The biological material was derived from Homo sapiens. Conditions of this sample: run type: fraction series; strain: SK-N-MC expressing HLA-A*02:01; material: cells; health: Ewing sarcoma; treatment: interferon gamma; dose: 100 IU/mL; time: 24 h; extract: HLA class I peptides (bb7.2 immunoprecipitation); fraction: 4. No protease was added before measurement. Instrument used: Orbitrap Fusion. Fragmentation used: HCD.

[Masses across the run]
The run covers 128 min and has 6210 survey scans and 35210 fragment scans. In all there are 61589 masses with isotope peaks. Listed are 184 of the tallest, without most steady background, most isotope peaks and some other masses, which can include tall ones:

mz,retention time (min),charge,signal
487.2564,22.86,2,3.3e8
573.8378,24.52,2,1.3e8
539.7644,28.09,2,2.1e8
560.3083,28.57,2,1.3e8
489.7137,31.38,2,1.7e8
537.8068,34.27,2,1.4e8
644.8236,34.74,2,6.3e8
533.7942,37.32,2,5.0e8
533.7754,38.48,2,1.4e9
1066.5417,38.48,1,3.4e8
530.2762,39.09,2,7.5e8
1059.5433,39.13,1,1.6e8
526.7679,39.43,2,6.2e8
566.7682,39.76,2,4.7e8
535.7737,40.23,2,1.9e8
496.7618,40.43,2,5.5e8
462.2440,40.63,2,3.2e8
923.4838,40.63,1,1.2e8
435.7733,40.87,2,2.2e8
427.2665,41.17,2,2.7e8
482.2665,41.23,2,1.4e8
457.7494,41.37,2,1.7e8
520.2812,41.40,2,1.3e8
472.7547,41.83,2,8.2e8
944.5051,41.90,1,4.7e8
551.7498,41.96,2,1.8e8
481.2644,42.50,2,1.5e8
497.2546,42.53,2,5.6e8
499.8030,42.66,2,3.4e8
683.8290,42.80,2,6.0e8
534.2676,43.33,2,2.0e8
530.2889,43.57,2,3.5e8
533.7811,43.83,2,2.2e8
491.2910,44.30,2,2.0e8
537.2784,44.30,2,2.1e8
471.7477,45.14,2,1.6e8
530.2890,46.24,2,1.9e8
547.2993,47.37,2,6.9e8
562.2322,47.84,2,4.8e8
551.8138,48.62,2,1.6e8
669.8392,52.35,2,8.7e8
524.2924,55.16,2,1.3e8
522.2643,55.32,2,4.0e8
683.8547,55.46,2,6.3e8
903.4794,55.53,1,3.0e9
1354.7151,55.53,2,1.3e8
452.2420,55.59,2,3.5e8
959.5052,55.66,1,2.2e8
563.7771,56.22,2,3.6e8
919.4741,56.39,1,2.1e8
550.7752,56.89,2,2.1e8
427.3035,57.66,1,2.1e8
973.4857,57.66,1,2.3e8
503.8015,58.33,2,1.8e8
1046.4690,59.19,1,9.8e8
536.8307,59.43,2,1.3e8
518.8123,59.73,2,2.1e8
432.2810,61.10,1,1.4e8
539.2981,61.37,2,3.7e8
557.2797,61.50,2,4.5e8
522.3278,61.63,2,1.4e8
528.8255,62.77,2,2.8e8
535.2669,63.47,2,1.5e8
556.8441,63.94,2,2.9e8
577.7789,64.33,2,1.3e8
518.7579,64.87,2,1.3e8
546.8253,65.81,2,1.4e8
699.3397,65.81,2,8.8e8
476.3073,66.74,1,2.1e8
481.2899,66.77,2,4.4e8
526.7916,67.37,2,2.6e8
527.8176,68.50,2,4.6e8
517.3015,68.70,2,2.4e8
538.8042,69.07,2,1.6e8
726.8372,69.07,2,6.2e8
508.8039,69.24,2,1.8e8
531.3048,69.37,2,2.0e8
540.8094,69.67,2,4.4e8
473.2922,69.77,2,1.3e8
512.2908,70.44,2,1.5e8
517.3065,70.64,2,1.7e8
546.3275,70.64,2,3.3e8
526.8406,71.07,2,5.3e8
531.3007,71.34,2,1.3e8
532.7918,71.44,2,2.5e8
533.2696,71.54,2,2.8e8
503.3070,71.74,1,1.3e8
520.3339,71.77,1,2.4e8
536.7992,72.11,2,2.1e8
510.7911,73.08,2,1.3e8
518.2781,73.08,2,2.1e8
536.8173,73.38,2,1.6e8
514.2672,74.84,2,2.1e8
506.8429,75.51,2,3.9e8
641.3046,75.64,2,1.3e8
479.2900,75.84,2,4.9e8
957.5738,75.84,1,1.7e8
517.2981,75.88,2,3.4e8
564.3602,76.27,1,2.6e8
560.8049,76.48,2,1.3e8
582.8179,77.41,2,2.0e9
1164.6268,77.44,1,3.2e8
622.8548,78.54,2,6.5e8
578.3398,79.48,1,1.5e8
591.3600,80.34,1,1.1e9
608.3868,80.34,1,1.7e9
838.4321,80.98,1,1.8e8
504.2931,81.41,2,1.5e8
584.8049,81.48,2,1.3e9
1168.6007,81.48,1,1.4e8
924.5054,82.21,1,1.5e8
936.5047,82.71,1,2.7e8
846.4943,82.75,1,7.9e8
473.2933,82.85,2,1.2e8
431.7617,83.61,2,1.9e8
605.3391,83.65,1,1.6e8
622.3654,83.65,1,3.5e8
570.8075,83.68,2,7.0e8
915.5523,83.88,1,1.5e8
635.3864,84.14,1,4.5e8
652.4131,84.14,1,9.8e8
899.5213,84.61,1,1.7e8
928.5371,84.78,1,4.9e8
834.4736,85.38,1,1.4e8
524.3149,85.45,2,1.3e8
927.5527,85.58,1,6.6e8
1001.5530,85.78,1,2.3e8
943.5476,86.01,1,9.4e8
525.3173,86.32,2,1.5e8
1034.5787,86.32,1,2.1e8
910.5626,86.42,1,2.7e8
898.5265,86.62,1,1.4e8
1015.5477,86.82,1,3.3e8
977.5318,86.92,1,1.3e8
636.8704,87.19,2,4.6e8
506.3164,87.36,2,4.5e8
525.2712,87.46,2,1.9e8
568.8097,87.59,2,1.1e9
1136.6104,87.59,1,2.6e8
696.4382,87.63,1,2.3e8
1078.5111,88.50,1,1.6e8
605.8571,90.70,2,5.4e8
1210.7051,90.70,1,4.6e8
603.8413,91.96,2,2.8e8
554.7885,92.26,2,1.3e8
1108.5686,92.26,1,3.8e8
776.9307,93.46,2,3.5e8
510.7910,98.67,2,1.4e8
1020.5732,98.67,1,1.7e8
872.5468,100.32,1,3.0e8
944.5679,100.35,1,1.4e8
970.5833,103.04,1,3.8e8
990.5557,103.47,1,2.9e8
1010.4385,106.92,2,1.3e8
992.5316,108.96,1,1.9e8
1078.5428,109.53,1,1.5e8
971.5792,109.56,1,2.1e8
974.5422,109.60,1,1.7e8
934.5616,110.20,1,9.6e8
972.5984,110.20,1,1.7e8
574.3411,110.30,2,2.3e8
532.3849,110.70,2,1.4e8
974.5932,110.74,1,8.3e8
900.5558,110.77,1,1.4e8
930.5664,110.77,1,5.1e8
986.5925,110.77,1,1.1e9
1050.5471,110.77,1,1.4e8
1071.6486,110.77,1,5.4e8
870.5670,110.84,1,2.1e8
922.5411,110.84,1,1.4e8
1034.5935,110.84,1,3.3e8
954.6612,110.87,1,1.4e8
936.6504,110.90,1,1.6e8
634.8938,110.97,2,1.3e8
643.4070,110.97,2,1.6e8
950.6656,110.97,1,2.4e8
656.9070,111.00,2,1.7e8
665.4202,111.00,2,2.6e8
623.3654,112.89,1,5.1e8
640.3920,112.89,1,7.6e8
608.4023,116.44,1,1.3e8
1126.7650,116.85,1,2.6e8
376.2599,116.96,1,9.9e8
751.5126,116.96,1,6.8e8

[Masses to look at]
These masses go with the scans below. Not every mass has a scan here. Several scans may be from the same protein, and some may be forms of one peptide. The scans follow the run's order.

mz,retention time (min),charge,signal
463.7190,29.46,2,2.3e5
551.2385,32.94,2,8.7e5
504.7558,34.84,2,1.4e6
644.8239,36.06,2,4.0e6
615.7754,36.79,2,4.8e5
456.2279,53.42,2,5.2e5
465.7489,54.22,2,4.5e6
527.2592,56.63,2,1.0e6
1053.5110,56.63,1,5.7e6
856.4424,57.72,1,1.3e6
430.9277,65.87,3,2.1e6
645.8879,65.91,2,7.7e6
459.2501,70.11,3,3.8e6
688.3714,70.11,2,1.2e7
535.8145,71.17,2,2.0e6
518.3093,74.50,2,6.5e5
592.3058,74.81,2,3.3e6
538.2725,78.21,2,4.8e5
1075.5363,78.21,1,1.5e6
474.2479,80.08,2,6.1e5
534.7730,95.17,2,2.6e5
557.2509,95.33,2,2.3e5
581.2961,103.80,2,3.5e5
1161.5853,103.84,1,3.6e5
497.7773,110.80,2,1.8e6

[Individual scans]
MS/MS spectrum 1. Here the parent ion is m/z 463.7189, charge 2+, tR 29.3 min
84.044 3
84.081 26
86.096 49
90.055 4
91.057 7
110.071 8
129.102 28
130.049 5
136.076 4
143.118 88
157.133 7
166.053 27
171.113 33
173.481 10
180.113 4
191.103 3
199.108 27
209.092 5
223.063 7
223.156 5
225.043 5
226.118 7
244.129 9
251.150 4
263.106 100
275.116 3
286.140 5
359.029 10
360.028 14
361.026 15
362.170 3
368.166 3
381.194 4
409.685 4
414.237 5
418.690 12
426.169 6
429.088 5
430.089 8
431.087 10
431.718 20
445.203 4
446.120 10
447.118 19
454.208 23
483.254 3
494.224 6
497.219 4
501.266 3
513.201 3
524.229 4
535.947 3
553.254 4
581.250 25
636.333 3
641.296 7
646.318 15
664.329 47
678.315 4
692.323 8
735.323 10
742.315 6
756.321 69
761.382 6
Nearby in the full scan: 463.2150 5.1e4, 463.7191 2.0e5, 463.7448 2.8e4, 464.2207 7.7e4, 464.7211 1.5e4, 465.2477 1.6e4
Putative peptide: GLDKSYPM[Oxidation] (prob. 0.99)
Explained peaks: 263.106 -> y2 | 143.118 -> a2 | 756.321 -> y6 | 86.096 -> imm. L/I | 664.329 -> b6 | 171.113 -> b2 | 166.053 -> y1 | 199.108 -> b4-NH3++ | 84.081 -> imm. K-NH3 | 431.718 -> parent-CH4SO++ | 646.318 -> b6-H2O | 244.129 -> int. DK | 692.323 -> y6-CH4SO | 641.296 -> y5 | 494.224 -> int. DKSY | 761.382 -> b7 | 426.169 -> y3 | 286.140 -> b3 | 414.237 -> b4 | 381.194 -> b7++ | 136.076 -> imm. Y | 513.201 -> y4 | 501.266 -> b5 | 362.170 -> y3-CH4SO | 483.254 -> b5-H2O | 636.333 -> a6

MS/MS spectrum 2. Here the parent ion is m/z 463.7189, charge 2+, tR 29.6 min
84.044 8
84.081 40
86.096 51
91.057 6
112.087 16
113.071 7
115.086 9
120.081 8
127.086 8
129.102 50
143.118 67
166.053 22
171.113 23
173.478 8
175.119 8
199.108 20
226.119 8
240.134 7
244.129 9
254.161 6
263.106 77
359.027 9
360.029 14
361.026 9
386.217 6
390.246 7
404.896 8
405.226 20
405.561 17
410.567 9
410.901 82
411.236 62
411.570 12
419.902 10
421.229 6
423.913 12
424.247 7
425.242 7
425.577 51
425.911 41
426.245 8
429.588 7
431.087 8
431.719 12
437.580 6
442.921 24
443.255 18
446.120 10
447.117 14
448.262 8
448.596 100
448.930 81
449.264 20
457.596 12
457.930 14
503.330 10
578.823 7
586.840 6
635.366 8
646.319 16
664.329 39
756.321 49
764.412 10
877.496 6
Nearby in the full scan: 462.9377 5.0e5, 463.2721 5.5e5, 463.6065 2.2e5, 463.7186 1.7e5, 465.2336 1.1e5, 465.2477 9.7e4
Same precursor as scan 1 and at about the same time. Recurring here: that scan's b2, b6, y1, y2 and y6.
Putative peptide: GLDKSYPM[Oxidation] (prob. 0.90)
Explained peaks: 263.106 -> y2 | 143.118 -> a2 | 86.096 -> imm. L/I | 756.321 -> y6 | 84.081 -> imm. K-NH3 | 664.329 -> b6 | 171.113 -> b2 | 166.053 -> y1 | 199.108 -> b4-NH3++ | 646.319 -> b6-H2O | 431.719 -> parent-CH4SO++

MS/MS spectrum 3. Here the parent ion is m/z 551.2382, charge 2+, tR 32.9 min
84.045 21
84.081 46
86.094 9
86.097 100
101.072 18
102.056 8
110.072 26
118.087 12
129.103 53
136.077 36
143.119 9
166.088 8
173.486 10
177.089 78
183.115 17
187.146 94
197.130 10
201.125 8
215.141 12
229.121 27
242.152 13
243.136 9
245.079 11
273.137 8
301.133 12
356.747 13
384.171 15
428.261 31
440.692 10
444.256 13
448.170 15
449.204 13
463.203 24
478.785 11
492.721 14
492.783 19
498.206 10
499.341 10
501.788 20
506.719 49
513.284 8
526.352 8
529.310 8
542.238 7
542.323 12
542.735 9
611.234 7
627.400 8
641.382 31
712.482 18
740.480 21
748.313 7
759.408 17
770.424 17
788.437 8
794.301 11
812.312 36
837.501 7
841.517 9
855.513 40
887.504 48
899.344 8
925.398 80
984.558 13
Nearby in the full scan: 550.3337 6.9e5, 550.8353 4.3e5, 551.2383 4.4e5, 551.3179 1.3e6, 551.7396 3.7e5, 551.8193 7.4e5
Putative peptide: YM[Oxidation]HYSNISA (prob. 0.98)
Explained peaks: 86.097 -> imm. L/I | 925.398 -> b7 | 177.089 -> y2 | 506.719 -> b8++ | 136.077 -> imm. Y | 812.312 -> b6 | 110.072 -> imm. H | 463.203 -> b7++ | 448.170 -> b3 | 384.171 -> b3-CH4SO | 794.301 -> b6-H2O | 498.206 -> b8-NH3++ | 542.735 -> parent-NH3++ | 542.238 -> parent-H2O++ | 748.313 -> b6-CH4SO | 611.234 -> b4
Looks chimeric with: TLKRQLDEV [z=2] - 118.087 -> y1 | 215.141 -> b2 | 499.341 -> b4 | 627.400 -> b5 | 759.408 -> y6 | 855.513 -> b7 | 887.504 -> y7 | 984.558 -> b8

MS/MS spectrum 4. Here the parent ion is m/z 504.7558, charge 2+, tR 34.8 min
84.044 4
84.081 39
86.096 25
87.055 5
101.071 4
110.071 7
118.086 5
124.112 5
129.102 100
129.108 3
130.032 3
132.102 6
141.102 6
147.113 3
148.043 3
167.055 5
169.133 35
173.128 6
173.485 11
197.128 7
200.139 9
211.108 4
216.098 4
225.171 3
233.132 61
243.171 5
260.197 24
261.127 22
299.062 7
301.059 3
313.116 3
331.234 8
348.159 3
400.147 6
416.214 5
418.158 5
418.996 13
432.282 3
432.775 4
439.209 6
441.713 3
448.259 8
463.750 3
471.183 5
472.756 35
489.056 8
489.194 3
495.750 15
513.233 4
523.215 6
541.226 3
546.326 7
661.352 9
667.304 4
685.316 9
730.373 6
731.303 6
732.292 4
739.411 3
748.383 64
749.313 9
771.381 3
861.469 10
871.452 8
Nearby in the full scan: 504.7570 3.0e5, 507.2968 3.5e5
Putative peptide: M[Oxidation]LSDNTAKL (prob. 0.99)
Explained peaks: 748.383 -> y7 | 233.132 -> a2 | 84.081 -> imm. K-NH3 | 472.756 -> parent-CH4SO++ | 86.096 -> imm. L/I | 260.197 -> y2 | 261.127 -> b2 | 495.750 -> parent-H2O++ | 861.469 -> y8 | 685.316 -> b7-CH4SO | 661.352 -> y6 | 200.139 -> int. AK | 749.313 -> b7 | 331.234 -> y3 | 546.326 -> y5 | 197.128 -> b2-CH4SO | 439.209 -> b8++ | 132.102 -> y1 | 731.303 -> b7-H2O | 730.373 -> y7-H2O | 87.055 -> imm. N | 418.158 -> int. SDNT | 243.171 -> y2-NH3 | 732.292 -> b7-NH3 | 513.233 -> b5-CH4SO | 216.098 -> int. NT | 432.282 -> y4 | 348.159 -> b3

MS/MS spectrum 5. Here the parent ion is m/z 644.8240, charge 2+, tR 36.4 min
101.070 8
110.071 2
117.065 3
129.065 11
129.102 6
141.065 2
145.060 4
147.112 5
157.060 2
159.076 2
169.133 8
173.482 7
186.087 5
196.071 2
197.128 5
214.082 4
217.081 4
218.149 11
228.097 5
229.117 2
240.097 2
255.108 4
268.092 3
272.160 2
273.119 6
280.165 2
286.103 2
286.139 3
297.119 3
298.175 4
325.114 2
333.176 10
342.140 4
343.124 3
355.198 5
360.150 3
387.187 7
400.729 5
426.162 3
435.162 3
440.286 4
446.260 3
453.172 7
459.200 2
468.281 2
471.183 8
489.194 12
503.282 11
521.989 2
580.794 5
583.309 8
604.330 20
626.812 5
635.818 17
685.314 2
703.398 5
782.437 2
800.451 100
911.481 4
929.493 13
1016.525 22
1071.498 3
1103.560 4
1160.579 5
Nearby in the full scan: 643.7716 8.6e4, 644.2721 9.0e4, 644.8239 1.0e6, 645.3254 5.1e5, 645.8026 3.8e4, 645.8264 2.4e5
Putative peptide: unknown

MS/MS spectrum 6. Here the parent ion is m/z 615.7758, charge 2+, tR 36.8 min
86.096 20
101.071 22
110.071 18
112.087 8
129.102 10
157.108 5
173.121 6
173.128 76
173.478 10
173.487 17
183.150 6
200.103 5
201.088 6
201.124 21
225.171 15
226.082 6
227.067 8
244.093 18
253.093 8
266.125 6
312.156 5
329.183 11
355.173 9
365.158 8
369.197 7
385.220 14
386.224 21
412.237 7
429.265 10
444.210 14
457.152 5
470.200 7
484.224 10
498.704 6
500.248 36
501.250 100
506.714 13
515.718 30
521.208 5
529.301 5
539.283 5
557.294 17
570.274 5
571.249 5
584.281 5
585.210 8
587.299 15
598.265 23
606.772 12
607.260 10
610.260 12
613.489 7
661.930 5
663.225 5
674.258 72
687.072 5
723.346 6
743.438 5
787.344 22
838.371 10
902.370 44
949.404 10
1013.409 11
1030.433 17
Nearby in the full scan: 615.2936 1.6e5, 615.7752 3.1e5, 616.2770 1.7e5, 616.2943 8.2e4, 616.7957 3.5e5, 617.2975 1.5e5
Putative peptide: SLQDIGM[Oxidation]DHQA (prob. 0.99)
Explained peaks: 173.128 -> a2 | 674.258 -> y6 | 902.370 -> y8 | 515.718 -> y9++ | 787.344 -> y7 | 101.071 -> imm. Q | 201.124 -> b2 | 86.096 -> imm. L/I | 110.071 -> imm. H | 244.093 -> int. QD | 1030.433 -> y9 | 557.294 -> b5 | 444.210 -> b4 | 506.714 -> y9-H2O++ | 610.260 -> y6-CH4SO | 606.772 -> parent-H2O++ | 1013.409 -> y9-NH3 | 329.183 -> b3 | 838.371 -> y8-CH4SO | 607.260 -> parent-NH3++ | 355.173 -> y3 | 253.093 -> int. DH | 470.200 -> y4 | 723.346 -> y7-CH4SO | 201.088 -> y2-NH3 | 266.125 -> int. HQ | 498.704 -> b9-NH3++ | 312.156 -> b3-NH3 | 529.301 -> a5 | 200.103 -> y2-H2O | 539.283 -> b5-H2O | 571.249 -> b10++ | 457.152 -> int. GM[Oxidation]DH

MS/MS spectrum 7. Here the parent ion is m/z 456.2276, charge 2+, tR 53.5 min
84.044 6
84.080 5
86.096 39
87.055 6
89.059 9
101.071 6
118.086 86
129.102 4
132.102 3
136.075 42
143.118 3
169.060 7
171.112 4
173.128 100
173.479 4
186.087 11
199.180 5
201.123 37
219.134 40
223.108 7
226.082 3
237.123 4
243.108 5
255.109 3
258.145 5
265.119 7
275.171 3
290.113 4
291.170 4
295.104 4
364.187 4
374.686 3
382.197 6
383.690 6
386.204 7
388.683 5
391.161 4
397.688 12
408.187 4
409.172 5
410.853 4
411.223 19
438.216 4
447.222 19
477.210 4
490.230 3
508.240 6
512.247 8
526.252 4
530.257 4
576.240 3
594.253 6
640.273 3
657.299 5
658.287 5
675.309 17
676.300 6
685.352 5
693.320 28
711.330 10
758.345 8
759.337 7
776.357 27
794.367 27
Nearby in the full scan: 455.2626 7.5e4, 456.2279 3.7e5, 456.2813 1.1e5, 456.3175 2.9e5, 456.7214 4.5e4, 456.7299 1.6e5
Putative peptide: SLGQGSYTV (prob. 0.99)
Explained peaks: 173.128 -> a2 | 118.086 -> y1 | 136.075 -> imm. Y | 219.134 -> y2 | 86.096 -> imm. L/I | 201.123 -> b2 | 693.320 -> b7 | 794.367 -> b8 | 776.357 -> b8-H2O | 447.222 -> parent-H2O++ | 675.309 -> b7-H2O | 186.087 -> int. GQ | 711.330 -> y7 | 512.247 -> b6-H2O | 386.204 -> b4 | 265.119 -> int. YT | 84.044 -> imm. Q-NH3 | 382.197 -> y3 | 508.240 -> y5-H2O | 101.071 -> imm. Q | 409.172 -> int. GSYT | 258.145 -> b3 | 243.108 -> int. GQG | 364.187 -> y3-H2O | 526.252 -> y5 | 530.257 -> b6 | 171.112 -> int. LG | 237.123 -> int. YT-CO | 143.118 -> int. LG-CO

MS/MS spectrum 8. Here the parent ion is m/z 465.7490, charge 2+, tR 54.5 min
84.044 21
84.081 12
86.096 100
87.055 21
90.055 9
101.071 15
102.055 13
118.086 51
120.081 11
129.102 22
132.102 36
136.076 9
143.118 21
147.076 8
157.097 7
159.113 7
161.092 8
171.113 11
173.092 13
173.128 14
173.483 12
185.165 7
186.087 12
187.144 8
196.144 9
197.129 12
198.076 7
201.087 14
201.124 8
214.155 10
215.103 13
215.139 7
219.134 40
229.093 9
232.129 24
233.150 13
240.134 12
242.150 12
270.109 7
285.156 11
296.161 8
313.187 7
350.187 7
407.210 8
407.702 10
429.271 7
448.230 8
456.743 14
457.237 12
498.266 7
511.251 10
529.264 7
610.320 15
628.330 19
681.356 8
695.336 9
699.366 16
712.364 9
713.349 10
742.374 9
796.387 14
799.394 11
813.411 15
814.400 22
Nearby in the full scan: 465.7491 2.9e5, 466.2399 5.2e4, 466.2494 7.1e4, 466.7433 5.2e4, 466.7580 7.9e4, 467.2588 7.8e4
Putative peptide: QLAESVANV (prob. 0.99)
Explained peaks: 86.096 -> imm. L/I | 118.086 -> y1 | 232.129 -> y2 | 87.055 -> imm. N | 143.118 -> int. VA-CO | 84.044 -> imm. E-H2O | 628.330 -> b6 | 699.366 -> b7 | 101.071 -> a1 | 610.320 -> b6-H2O | 813.411 -> b8 | 201.087 -> int. AE | 796.387 -> b8-NH3 | 456.743 -> parent-H2O++ | 102.055 -> imm. E | 215.103 -> y2-NH3 | 173.092 -> int. AE-CO | 186.087 -> int. AN | 457.237 -> parent-NH3++ | 242.150 -> b2 | 171.113 -> int. VA | 285.156 -> y3-H2O | 511.251 -> b5-H2O | 214.155 -> a2 | 681.356 -> b7-H2O | 296.161 -> b3-NH3 | 313.187 -> b3 | 529.264 -> b5

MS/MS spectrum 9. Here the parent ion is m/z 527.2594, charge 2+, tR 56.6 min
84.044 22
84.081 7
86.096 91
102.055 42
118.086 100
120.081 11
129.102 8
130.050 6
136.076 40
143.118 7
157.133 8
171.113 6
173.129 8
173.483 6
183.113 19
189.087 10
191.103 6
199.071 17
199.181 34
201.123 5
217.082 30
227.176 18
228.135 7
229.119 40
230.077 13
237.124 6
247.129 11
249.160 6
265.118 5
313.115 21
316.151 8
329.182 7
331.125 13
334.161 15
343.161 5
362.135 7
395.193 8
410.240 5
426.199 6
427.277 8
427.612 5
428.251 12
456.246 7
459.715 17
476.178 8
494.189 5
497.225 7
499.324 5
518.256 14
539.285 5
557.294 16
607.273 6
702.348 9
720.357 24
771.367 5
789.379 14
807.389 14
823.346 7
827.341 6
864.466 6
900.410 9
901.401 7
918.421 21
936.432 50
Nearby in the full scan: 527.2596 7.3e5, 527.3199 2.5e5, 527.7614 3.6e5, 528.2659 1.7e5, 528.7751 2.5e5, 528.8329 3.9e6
Putative peptide: IINDTYSEV (prob. 0.99)
Explained peaks: 118.086 -> y1 | 86.096 -> imm. L/I | 936.432 -> b8 | 102.055 -> imm. E | 229.119 -> y2-H2O | 136.076 -> imm. Y | 199.181 -> a2 | 217.082 -> int. DT | 720.357 -> b6 | 84.044 -> imm. E-H2O | 313.115 -> int. NDT-H2O | 918.421 -> b8-H2O | 227.176 -> b2 | 199.071 -> int. DT-H2O | 557.294 -> b5 | 334.161 -> y3 | 789.379 -> b7-H2O | 807.389 -> b7 | 518.256 -> parent-H2O++ | 230.077 -> int. ND | 331.125 -> int. NDT | 428.251 -> a4 | 247.129 -> y2 | 189.087 -> int. DT-CO | 702.348 -> b6-H2O | 316.151 -> y3-H2O | 228.135 -> int. IN | 497.225 -> y4 | 456.246 -> b4 | 237.124 -> int. TY-CO | 827.341 -> y7 | 494.189 -> int. NDTY | 343.161 -> int. IND | 539.285 -> b5-H2O | 265.118 -> int. TY

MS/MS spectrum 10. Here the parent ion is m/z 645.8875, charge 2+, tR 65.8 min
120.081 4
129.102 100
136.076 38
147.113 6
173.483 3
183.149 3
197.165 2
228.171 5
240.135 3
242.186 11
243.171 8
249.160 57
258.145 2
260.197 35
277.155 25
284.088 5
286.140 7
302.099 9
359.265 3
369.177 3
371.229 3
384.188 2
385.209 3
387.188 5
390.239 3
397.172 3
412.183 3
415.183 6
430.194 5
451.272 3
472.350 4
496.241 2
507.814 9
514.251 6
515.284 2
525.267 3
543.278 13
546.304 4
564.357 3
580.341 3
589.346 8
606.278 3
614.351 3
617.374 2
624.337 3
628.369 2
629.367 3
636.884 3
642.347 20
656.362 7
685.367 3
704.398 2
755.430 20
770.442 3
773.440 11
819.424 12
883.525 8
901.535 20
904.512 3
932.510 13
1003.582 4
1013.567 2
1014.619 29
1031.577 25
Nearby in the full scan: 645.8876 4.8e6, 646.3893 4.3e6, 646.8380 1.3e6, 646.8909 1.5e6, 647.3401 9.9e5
Putative peptide: YILKEGDLVKI (prob. 0.99)
Explained peaks: 249.160 -> a2 | 136.076 -> imm. Y | 260.197 -> y2 | 1014.619 -> y9 | 277.155 -> b2 | 1031.577 -> b9 | 901.535 -> y8 | 755.430 -> y7-H2O | 932.510 -> b8 | 819.424 -> b7 | 242.186 -> y2-H2O | 773.440 -> y7 | 302.099 -> int. EGD | 507.814 -> y9++ | 883.525 -> y8-H2O | 243.171 -> y2-NH3 | 286.140 -> int. GDL | 415.183 -> int. EGDL | 430.194 -> int. KEGD | 284.088 -> int. EGD-H2O | 228.171 -> int. VK | 472.350 -> y4 | 1003.582 -> a9 | 385.209 -> int. GDLV | 359.265 -> y3 | 390.239 -> b3 | 904.512 -> a8 | 371.229 -> int. LKE | 564.357 -> y10++ | 240.135 -> int. KE-H2O | 451.272 -> y8++ | 580.341 -> b10++ | 629.367 -> b5-H2O | 636.884 -> parent-H2O++ | 258.145 -> int. KE | 1013.567 -> b9-H2O | 704.398 -> b6

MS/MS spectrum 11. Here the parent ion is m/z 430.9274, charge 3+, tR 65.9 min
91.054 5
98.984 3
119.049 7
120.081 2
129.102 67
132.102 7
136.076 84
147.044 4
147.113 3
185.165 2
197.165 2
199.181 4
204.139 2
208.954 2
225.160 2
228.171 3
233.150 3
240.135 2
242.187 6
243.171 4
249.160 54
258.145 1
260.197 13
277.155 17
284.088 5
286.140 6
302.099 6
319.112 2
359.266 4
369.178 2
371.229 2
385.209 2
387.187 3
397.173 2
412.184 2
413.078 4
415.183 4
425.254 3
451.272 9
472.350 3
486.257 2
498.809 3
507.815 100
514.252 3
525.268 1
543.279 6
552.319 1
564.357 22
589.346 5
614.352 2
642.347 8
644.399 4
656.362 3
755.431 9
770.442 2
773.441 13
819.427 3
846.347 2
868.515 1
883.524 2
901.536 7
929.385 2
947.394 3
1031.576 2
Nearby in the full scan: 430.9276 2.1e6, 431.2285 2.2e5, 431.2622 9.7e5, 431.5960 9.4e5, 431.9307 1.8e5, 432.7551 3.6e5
The same neutral mass as scan 10, at another charge and at about the same time. Shared peaks include that scan's y2, y3, y4, y7, y8, y8++, y9++ and y10++.
Putative peptide: YILKEGDLVKI (prob. 0.99)
Explained peaks: 507.815 -> y9++ | 136.076 -> imm. Y | 249.160 -> a2 | 564.357 -> y10++ | 277.155 -> b2 | 260.197 -> y2 | 773.441 -> y7 | 451.272 -> y8++ | 755.431 -> y7-H2O | 132.102 -> y1 | 901.536 -> y8 | 286.140 -> int. GDL | 302.099 -> int. EGD | 242.187 -> y2-H2O | 284.088 -> int. EGD-H2O | 359.266 -> y3 | 415.183 -> int. EGDL | 644.399 -> y6 | 243.171 -> y2-NH3 | 425.254 -> parent-NH3+++ | 472.350 -> y4 | 228.171 -> int. VK | 819.427 -> b7 | 498.809 -> y9-H2O++ | 371.229 -> int. LKE | 240.135 -> int. KE-H2O | 385.209 -> int. GDLV | 883.524 -> y8-H2O | 1031.576 -> b9 | 258.145 -> int. KE

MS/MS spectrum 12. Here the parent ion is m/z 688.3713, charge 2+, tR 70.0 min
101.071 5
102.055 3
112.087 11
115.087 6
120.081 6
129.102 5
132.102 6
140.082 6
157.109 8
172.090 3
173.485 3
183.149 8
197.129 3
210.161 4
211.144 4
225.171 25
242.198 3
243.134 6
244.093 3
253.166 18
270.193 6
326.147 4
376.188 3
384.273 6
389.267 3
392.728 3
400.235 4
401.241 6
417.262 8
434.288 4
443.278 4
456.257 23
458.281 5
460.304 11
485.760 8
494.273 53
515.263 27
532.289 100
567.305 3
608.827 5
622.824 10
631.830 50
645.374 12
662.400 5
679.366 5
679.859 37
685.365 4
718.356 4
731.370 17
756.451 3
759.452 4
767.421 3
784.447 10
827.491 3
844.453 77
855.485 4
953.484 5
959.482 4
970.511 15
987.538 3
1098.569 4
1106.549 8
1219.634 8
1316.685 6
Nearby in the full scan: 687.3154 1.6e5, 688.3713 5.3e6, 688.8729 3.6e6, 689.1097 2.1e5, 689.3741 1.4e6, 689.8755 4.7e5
Putative peptide: RLFDLRADQEL (prob. 0.99)
Explained peaks: 532.289 -> b4 | 844.453 -> y7 | 494.273 -> b8++ | 679.859 -> parent-NH3++ | 515.263 -> b4-NH3 | 456.257 -> int. DLRA | 253.166 -> b2-NH3 | 731.370 -> y6 | 970.511 -> b8-NH3 | 645.374 -> b5 | 112.087 -> imm. R-NH3 | 622.824 -> b10++ | 784.447 -> b6-NH3 | 485.760 -> b8-NH3++ | 417.262 -> b3 | 1106.549 -> y9 | 1219.634 -> y10 | 243.134 -> y2-H2O | 132.102 -> y1 | 401.241 -> b6++ | 270.193 -> b2 | 120.081 -> imm. F | 101.071 -> imm. Q | 679.366 -> parent-H2O++ | 855.485 -> b7-NH3 | 400.235 -> b3-NH3 | 959.482 -> y8 | 1098.569 -> b9-NH3 | 987.538 -> b8 | 102.055 -> imm. E | 376.188 -> int. LFD | 392.728 -> b6-NH3++ | 244.093 -> int. DQ | 242.198 -> a2 | 389.267 -> a3

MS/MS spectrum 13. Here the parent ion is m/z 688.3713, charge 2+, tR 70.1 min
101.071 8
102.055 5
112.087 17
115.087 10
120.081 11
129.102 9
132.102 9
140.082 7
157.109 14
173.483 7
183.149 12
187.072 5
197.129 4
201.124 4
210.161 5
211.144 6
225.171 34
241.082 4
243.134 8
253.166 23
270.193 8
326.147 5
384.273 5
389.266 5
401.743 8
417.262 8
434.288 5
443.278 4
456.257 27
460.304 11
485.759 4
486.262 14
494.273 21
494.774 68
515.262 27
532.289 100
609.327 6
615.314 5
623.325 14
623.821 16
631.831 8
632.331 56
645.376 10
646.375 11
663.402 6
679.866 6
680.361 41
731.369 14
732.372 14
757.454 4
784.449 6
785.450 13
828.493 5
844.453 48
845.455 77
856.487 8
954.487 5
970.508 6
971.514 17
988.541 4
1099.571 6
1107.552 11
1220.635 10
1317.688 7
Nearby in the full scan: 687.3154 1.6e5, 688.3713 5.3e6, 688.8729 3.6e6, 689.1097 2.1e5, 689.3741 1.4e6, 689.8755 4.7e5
Same precursor as scan 12 and at about the same time. Recurring here: that scan's b2, b3, b4, b5, b8++, y1, y6 and y7.
Putative peptide: RLFDLRADQEL (prob. 0.99)
Explained peaks: 532.289 -> b4 | 844.453 -> y7 | 456.257 -> int. DLRA | 515.262 -> b4-NH3 | 253.166 -> b2-NH3 | 494.273 -> b8++ | 112.087 -> imm. R-NH3 | 731.369 -> y6 | 120.081 -> imm. F | 645.376 -> b5 | 132.102 -> y1 | 243.134 -> y2-H2O | 101.071 -> imm. Q | 270.193 -> b2 | 417.262 -> b3 | 784.449 -> b6-NH3 | 970.508 -> b8-NH3 | 102.055 -> imm. E | 389.266 -> a3 | 485.759 -> b8-NH3++

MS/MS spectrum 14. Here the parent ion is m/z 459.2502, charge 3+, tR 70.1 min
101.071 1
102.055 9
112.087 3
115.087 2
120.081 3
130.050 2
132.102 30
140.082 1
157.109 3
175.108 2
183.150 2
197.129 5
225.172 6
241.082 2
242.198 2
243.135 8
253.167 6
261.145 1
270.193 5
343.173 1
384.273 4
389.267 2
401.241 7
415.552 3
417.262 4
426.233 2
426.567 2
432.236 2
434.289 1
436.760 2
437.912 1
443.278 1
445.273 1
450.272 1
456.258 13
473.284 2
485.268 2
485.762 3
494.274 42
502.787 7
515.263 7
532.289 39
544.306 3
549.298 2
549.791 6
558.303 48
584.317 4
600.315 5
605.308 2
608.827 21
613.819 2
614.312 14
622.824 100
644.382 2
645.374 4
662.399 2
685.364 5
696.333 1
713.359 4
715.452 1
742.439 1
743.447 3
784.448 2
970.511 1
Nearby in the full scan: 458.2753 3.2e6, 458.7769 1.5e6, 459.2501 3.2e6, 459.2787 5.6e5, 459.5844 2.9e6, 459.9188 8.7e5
Same neutral mass as scan 12, in a different charge state and at about the same time. Recurring here: scan 12's b2, b3, b4, b5, b6++, b8++, b10++ and y1.
Putative peptide: RLFDLRADQEL (prob. 0.99)
Explained peaks: 622.824 -> b10++ | 558.303 -> b9++ | 494.274 -> b8++ | 532.289 -> b4 | 132.102 -> y1 | 614.312 -> b10-NH3++ | 456.258 -> int. DLRA | 102.055 -> imm. E | 243.135 -> y2-H2O | 515.263 -> b4-NH3 | 401.241 -> b6++ | 253.167 -> b2-NH3 | 549.791 -> b9-NH3++ | 270.193 -> b2 | 713.359 -> y6-H2O | 645.374 -> b5 | 417.262 -> b3 | 485.762 -> b8-NH3++ | 112.087 -> imm. R-NH3 | 120.081 -> imm. F | 436.760 -> b7++ | 784.448 -> b6-NH3 | 613.819 -> b10-H2O++ | 549.298 -> b9-H2O++ | 242.198 -> a2 | 485.268 -> b8-H2O++ | 389.267 -> a3 | 970.511 -> b8-NH3 | 343.173 -> int. RAD | 261.145 -> y2 | 101.071 -> imm. Q

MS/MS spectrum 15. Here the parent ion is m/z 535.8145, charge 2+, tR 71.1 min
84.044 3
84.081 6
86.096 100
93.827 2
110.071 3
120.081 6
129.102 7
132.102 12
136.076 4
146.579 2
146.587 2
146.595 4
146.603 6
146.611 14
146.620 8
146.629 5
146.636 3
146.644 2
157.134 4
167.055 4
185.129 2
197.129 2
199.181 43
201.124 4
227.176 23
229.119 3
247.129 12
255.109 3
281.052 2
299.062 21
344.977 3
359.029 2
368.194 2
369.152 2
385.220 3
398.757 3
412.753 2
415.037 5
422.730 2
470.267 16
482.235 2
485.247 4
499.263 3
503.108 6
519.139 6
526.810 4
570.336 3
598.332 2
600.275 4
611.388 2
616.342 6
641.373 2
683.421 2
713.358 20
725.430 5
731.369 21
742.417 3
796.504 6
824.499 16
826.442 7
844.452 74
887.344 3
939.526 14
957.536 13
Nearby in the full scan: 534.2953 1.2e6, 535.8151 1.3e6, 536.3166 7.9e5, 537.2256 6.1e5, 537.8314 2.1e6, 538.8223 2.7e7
Putative peptide: LLLDRNVDL (prob. 0.95); else LLLDRVNDL (prob. 0.05)
The evidence is split between these peptides.
Explained peaks (best match): 86.096 -> imm. L/I | 844.452 -> y7 | 199.181 -> a2 | 227.176 -> b2 | 731.369 -> y6 | 713.358 -> y6-H2O | 824.499 -> b7 | 470.267 -> b8++ | 939.526 -> b8 | 957.536 -> y8 | 132.102 -> y1 | 247.129 -> y2 | 826.442 -> y7-H2O | 616.342 -> y5 | 796.504 -> a7 | 725.430 -> b6 | 526.810 -> parent-H2O++ | 485.247 -> int. DRNV | 385.220 -> int. LDR | 229.119 -> y2-H2O | 499.263 -> int. LDRN | 598.332 -> y5-H2O | 422.730 -> y7++ | 611.388 -> b5 | 412.753 -> b7++

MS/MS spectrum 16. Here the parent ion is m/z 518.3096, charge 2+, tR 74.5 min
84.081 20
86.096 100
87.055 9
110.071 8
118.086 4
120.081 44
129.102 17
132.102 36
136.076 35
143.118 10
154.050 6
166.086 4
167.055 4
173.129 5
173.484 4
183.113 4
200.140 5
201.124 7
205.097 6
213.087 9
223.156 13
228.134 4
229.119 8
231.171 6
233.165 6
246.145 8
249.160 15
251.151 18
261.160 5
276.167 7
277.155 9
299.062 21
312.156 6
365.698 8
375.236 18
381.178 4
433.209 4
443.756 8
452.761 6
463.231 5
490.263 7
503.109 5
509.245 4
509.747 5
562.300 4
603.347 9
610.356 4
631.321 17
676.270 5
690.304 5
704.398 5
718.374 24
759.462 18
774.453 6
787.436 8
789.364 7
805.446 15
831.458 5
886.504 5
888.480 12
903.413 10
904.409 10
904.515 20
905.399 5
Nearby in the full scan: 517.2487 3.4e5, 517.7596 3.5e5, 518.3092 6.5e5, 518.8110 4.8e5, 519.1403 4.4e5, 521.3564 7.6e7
Putative peptide: YLDKLATVI (prob. 0.99)
Explained peaks: 86.096 -> imm. L/I | 132.102 -> y1 | 136.076 -> imm. Y | 904.515 -> b8 | 84.081 -> imm. K-NH3 | 759.462 -> y7 | 249.160 -> a2 | 805.446 -> b7 | 277.155 -> b2 | 787.436 -> b7-H2O | 443.756 -> b8-H2O++ | 231.171 -> y2 | 452.761 -> b8++ | 886.504 -> b8-H2O | 704.398 -> b6
Looks chimeric with: FGIDLDTRV [z=2] - 118.086 -> y1 | 205.097 -> b2 | 375.236 -> y3 | 433.209 -> b4 | 490.263 -> y4 | 603.347 -> y5 | 718.374 -> y6 | 831.458 -> y7 | 888.480 -> y8

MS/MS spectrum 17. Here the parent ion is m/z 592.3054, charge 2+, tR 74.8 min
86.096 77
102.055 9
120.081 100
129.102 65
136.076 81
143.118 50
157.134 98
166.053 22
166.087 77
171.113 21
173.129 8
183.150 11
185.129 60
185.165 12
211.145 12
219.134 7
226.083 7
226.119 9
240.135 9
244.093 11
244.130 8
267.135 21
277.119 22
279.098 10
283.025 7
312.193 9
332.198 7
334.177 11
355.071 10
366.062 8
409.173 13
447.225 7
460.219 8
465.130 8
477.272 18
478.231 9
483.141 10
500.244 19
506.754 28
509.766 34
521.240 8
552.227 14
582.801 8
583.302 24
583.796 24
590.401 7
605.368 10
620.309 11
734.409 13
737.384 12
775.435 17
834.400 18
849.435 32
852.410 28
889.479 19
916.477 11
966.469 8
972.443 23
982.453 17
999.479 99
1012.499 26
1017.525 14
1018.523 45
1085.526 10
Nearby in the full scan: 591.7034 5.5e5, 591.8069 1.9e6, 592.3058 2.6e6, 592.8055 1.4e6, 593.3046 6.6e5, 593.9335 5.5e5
Putative peptide: ALFDKSINEF (prob. 0.99)
Explained peaks: 120.081 -> imm. F | 999.479 -> y8 | 157.134 -> a2 | 166.087 -> y1 | 86.096 -> imm. L/I | 185.129 -> b2 | 1018.523 -> b9 | 509.766 -> b9++ | 852.410 -> y7 | 583.302 -> parent-H2O++ | 583.796 -> parent-NH3++ | 277.119 -> y2-H2O | 889.479 -> b8 | 500.244 -> y8++ | 834.400 -> y7-H2O | 982.453 -> y8-NH3 | 775.435 -> b7 | 409.173 -> y3 | 737.384 -> y6 | 244.093 -> int. NE | 478.231 -> int. FDKS | 102.055 -> imm. E | 244.130 -> int. DK | 226.083 -> int. NE-H2O | 332.198 -> b3 | 447.225 -> b4
Looks chimeric with: GLYDEKPLTF [z=2] - 171.113 -> b2 | 267.135 -> y2 | 334.177 -> b3 | 477.272 -> y4 | 605.368 -> y5 | 734.409 -> y6 | 849.435 -> y7 | 916.477 -> b8 | 1012.499 -> y8 | 1017.525 -> b9

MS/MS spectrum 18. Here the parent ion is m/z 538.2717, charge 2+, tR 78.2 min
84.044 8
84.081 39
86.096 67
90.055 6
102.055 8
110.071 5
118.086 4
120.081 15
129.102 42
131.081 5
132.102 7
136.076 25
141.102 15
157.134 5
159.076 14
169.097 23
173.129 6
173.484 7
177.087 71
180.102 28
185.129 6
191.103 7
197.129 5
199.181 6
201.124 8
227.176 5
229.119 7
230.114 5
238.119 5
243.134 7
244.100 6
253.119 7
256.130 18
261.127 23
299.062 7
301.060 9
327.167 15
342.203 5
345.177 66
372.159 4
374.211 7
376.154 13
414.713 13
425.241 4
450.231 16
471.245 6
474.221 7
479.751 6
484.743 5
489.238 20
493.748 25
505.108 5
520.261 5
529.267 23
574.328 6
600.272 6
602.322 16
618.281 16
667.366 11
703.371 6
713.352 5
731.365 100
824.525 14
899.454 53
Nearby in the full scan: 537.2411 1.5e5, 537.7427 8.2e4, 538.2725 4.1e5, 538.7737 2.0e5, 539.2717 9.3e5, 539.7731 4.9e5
Putative peptide: LM[Oxidation]LDLEPASA (prob. 0.99)
Explained peaks: 731.365 -> b6 | 177.087 -> y2 | 86.096 -> imm. L/I | 345.177 -> y4 | 899.454 -> b8 | 169.097 -> int. PA | 529.267 -> parent-H2O++ | 261.127 -> b2 | 489.238 -> b4 | 256.130 -> int. PAS | 602.322 -> b5 | 327.167 -> y4-H2O | 141.102 -> int. PA-CO | 159.076 -> y2-H2O | 376.154 -> int. M[Oxidation]LD | 667.366 -> b6-CH4SO | 84.044 -> imm. E-H2O | 102.055 -> imm. E | 201.124 -> int. LD-CO | 243.134 -> int. LE | 229.119 -> int. LD | 474.221 -> y5 | 374.211 -> b3 | 471.245 -> int. LDLE | 90.055 -> y1 | 703.371 -> a6 | 574.328 -> a5 | 238.119 -> int. PAS-H2O | 197.129 -> b2-CH4SO | 342.203 -> int. LDL | 230.114 -> y3-H2O | 713.352 -> b6-H2O | 425.241 -> b4-CH4SO

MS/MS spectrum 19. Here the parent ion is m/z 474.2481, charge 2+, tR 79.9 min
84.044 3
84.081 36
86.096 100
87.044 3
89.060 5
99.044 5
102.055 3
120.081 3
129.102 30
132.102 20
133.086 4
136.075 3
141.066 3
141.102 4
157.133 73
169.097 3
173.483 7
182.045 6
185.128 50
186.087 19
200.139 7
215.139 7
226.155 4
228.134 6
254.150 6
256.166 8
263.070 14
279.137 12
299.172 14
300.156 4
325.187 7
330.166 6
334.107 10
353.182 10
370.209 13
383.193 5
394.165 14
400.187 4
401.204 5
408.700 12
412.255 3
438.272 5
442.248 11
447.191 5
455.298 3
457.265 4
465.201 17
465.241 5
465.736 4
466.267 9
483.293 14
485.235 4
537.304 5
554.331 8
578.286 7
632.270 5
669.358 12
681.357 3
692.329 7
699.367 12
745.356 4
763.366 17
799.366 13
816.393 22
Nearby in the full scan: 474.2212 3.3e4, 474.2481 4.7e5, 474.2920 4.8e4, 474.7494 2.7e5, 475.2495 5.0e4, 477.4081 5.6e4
Putative peptide: ALANLADM[Oxidation]L (prob. 0.99)
Explained peaks: 86.096 -> imm. L/I | 157.133 -> a2 | 185.128 -> b2 | 816.393 -> b8 | 132.102 -> y1 | 186.087 -> int. AN | 465.201 -> y4 | 763.366 -> y7 | 263.070 -> int. DM[Oxidation] | 394.165 -> y3 | 299.172 -> int. LAN | 483.293 -> b5 | 799.366 -> b8-NH3 | 370.209 -> b4 | 669.358 -> b7 | 699.367 -> y7-CH4SO | 279.137 -> y2 | 442.248 -> parent-CH4SO++ | 334.107 -> int. ADM[Oxidation] | 353.182 -> b4-NH3 | 466.267 -> b5-NH3 | 256.166 -> b3 | 554.331 -> b6 | 578.286 -> y5 | 215.139 -> y2-CH4SO | 692.329 -> y6 | 200.139 -> int. NL-CO | 330.166 -> y3-CH4SO | 228.134 -> int. NL | 447.191 -> y4-H2O | 401.204 -> y4-CH4SO | 537.304 -> b6-NH3 | 465.241 -> parent-H2O++ | 300.156 -> int. LAD | 465.736 -> parent-NH3++ | 745.356 -> y7-H2O | 455.298 -> a5 | 412.255 -> int. LANL

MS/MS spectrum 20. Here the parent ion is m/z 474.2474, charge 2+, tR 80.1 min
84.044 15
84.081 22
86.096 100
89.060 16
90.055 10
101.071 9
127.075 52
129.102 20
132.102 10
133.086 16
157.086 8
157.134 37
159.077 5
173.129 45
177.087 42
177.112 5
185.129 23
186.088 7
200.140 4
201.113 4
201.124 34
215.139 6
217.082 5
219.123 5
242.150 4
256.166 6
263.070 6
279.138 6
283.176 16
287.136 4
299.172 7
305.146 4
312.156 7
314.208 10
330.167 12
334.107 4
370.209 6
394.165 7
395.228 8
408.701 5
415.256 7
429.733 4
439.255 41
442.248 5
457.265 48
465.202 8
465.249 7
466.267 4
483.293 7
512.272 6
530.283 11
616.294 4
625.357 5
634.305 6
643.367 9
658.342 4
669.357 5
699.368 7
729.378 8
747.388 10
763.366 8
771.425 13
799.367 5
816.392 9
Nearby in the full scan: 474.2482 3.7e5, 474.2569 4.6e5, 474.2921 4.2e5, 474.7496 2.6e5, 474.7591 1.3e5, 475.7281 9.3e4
The same precursor as scan 19 and at about the same time. The peaks in common include that scan's b5, b7, b8, y1, y2, y3, y4 and y7.
Putative peptide: ALANLADM[Oxidation]L (prob. 0.99)
Explained peaks: 86.096 -> imm. L/I | 157.134 -> a2 | 185.129 -> b2 | 330.167 -> y3-CH4SO | 132.102 -> y1 | 816.392 -> b8 | 465.202 -> y4 | 763.366 -> y7 | 699.368 -> y7-CH4SO | 483.293 -> b5 | 394.165 -> y3 | 299.172 -> int. LAN | 215.139 -> y2-CH4SO | 279.138 -> y2 | 370.209 -> b4 | 256.166 -> b3 | 442.248 -> parent-CH4SO++ | 799.367 -> b8-NH3 | 669.357 -> b7 | 466.267 -> b5-NH3 | 334.107 -> int. ADM[Oxidation]

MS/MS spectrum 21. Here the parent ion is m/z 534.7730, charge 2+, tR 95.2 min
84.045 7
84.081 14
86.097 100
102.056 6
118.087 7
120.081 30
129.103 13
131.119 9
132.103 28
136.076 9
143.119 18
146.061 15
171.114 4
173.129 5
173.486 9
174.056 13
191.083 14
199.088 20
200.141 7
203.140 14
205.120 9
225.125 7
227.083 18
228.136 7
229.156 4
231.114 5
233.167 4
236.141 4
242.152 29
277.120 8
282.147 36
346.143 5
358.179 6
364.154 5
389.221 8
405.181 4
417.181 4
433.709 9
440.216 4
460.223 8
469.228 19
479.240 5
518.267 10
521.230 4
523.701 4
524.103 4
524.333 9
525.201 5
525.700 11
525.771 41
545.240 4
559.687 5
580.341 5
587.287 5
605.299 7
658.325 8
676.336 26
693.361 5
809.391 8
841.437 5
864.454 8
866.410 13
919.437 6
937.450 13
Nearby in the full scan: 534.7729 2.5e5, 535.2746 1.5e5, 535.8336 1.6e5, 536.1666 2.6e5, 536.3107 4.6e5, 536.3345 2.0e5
Putative peptide: unidentified

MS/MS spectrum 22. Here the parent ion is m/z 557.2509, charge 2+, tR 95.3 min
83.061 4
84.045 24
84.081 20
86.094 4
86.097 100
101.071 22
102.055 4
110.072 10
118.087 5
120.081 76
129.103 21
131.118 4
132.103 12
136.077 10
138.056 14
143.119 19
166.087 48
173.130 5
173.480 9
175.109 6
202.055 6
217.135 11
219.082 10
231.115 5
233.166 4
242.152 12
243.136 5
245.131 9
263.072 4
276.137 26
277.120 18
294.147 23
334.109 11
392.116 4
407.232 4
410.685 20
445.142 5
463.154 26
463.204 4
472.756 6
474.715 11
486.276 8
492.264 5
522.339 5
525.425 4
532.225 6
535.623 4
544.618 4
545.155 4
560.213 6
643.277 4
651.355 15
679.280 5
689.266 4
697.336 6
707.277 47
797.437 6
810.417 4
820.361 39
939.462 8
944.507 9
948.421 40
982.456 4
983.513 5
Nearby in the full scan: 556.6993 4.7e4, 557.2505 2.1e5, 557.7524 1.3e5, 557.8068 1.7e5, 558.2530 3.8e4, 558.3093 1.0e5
Putative peptide: AM[Oxidation]DEPFLQF (prob. 0.99)
Explained peaks: 86.097 -> imm. L/I | 120.081 -> imm. F | 166.087 -> y1 | 707.277 -> b6 | 948.421 -> b8 | 820.361 -> b7 | 276.137 -> y2-H2O | 463.154 -> b4 | 84.045 -> imm. E-H2O | 294.147 -> y2 | 101.071 -> imm. Q | 277.120 -> y2-NH3 | 651.355 -> y5 | 242.152 -> int. LQ | 217.135 -> int. PF-CO | 334.109 -> b3 | 219.082 -> b2 | 245.131 -> int. PF | 486.276 -> int. PFLQ | 679.280 -> a6 | 445.142 -> b4-H2O | 689.266 -> b6-H2O | 263.072 -> int. M[Oxidation]D | 392.116 -> int. M[Oxidation]DE | 643.277 -> b6-CH4SO | 102.055 -> imm. E | 407.232 -> y3

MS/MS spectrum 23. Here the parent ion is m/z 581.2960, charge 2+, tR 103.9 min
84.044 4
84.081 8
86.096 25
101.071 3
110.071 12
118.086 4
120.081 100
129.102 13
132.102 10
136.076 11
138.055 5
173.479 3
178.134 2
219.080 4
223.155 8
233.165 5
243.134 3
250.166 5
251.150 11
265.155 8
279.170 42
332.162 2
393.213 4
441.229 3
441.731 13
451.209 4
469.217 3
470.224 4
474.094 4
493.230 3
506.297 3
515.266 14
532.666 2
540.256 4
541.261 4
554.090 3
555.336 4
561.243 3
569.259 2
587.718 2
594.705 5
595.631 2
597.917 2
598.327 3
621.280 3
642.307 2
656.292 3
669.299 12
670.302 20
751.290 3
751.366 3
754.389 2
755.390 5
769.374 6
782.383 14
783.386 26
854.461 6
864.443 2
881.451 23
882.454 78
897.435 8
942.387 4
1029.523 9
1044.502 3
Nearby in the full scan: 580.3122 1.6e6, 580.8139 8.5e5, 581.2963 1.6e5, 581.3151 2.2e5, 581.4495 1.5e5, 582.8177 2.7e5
Putative peptide: YSLEYIQFV (prob. 0.85)
Explained peaks: 120.081 -> imm. F | 86.096 -> imm. L/I | 136.076 -> imm. Y | 265.155 -> y2 | 897.435 -> b7 | 769.374 -> b6 | 118.086 -> y1 | 84.044 -> imm. E-H2O | 393.213 -> y3 | 1044.502 -> b8 | 656.292 -> b5 | 506.297 -> y4 | 751.366 -> b6-H2O | 101.071 -> imm. Q | 493.230 -> b4

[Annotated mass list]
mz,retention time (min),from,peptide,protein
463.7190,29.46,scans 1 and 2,GLDKSYPM[Oxidation],TNS1
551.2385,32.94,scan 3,YM[Oxidation]HYSNISA,TNS1
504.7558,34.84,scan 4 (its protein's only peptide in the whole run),M[Oxidation]LSDNTAKL,SCFD1 (rests on one peptide)
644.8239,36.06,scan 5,unknown,-
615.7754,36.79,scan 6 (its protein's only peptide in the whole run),SLQDIGM[Oxidation]DHQA,NUCB2 (rests on one peptide)
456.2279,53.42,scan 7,SLGQGSYTV,FRMD8
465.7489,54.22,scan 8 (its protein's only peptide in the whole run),QLAESVANV,EPS8 (rests on one peptide)
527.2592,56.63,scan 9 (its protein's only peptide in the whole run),IINDTYSEV,PKD2 (or a close relative) (rests on one peptide)
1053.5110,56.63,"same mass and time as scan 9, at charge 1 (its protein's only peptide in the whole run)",IINDTYSEV,PKD2 (or a close relative) (rests on one peptide)
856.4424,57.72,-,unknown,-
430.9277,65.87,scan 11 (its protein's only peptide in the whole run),YILKEGDLVKI,PA2G4 (rests on one peptide)
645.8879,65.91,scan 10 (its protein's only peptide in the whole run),YILKEGDLVKI,PA2G4 (rests on one peptide)
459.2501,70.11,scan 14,RLFDLRADQEL,GNB1 (or a close relative)
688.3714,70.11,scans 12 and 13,RLFDLRADQEL,GNB1 (or a close relative)
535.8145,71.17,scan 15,LLLDRNVDL,VPS33A
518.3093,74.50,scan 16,YLDKLATVI,GEMIN4
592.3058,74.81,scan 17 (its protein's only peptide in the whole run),ALFDKSINEF,SPC25 (rests on one peptide)
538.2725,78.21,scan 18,LM[Oxidation]LDLEPASA,TNS1
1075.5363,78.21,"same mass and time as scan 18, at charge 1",LM[Oxidation]LDLEPASA,TNS1
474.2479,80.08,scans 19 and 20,ALANLADM[Oxidation]L,GEMIN4
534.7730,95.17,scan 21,unknown,-
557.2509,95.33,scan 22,AM[Oxidation]DEPFLQF,FRMD8 (or a close relative)
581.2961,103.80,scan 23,YSLEYIQFV,GEMIN4
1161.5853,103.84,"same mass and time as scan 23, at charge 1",YSLEYIQFV,GEMIN4
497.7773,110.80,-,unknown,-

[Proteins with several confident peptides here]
- Scans 1, 2, 3 and 18: 3 peptides of Tensin-1 (TNS1, Q9HBL0). These scans cover residues 252-260, 668-675 and 840-849 of its 1839 residues.
- Scans 7 and 22: 2 peptides of FERM domain-containing protein 8 (FRMD8, Q9BZ67). These scans cover residues 117-125 and 446-454 of its 464 residues. 1 of the peptides could also come from a close relative.
- Scans 16, 19, 20 and 23: 3 peptides of Gem-associated protein 4 (GEMIN4, P57678). These scans cover residues 239-247, 265-273 and 889-897 of its 1058 residues.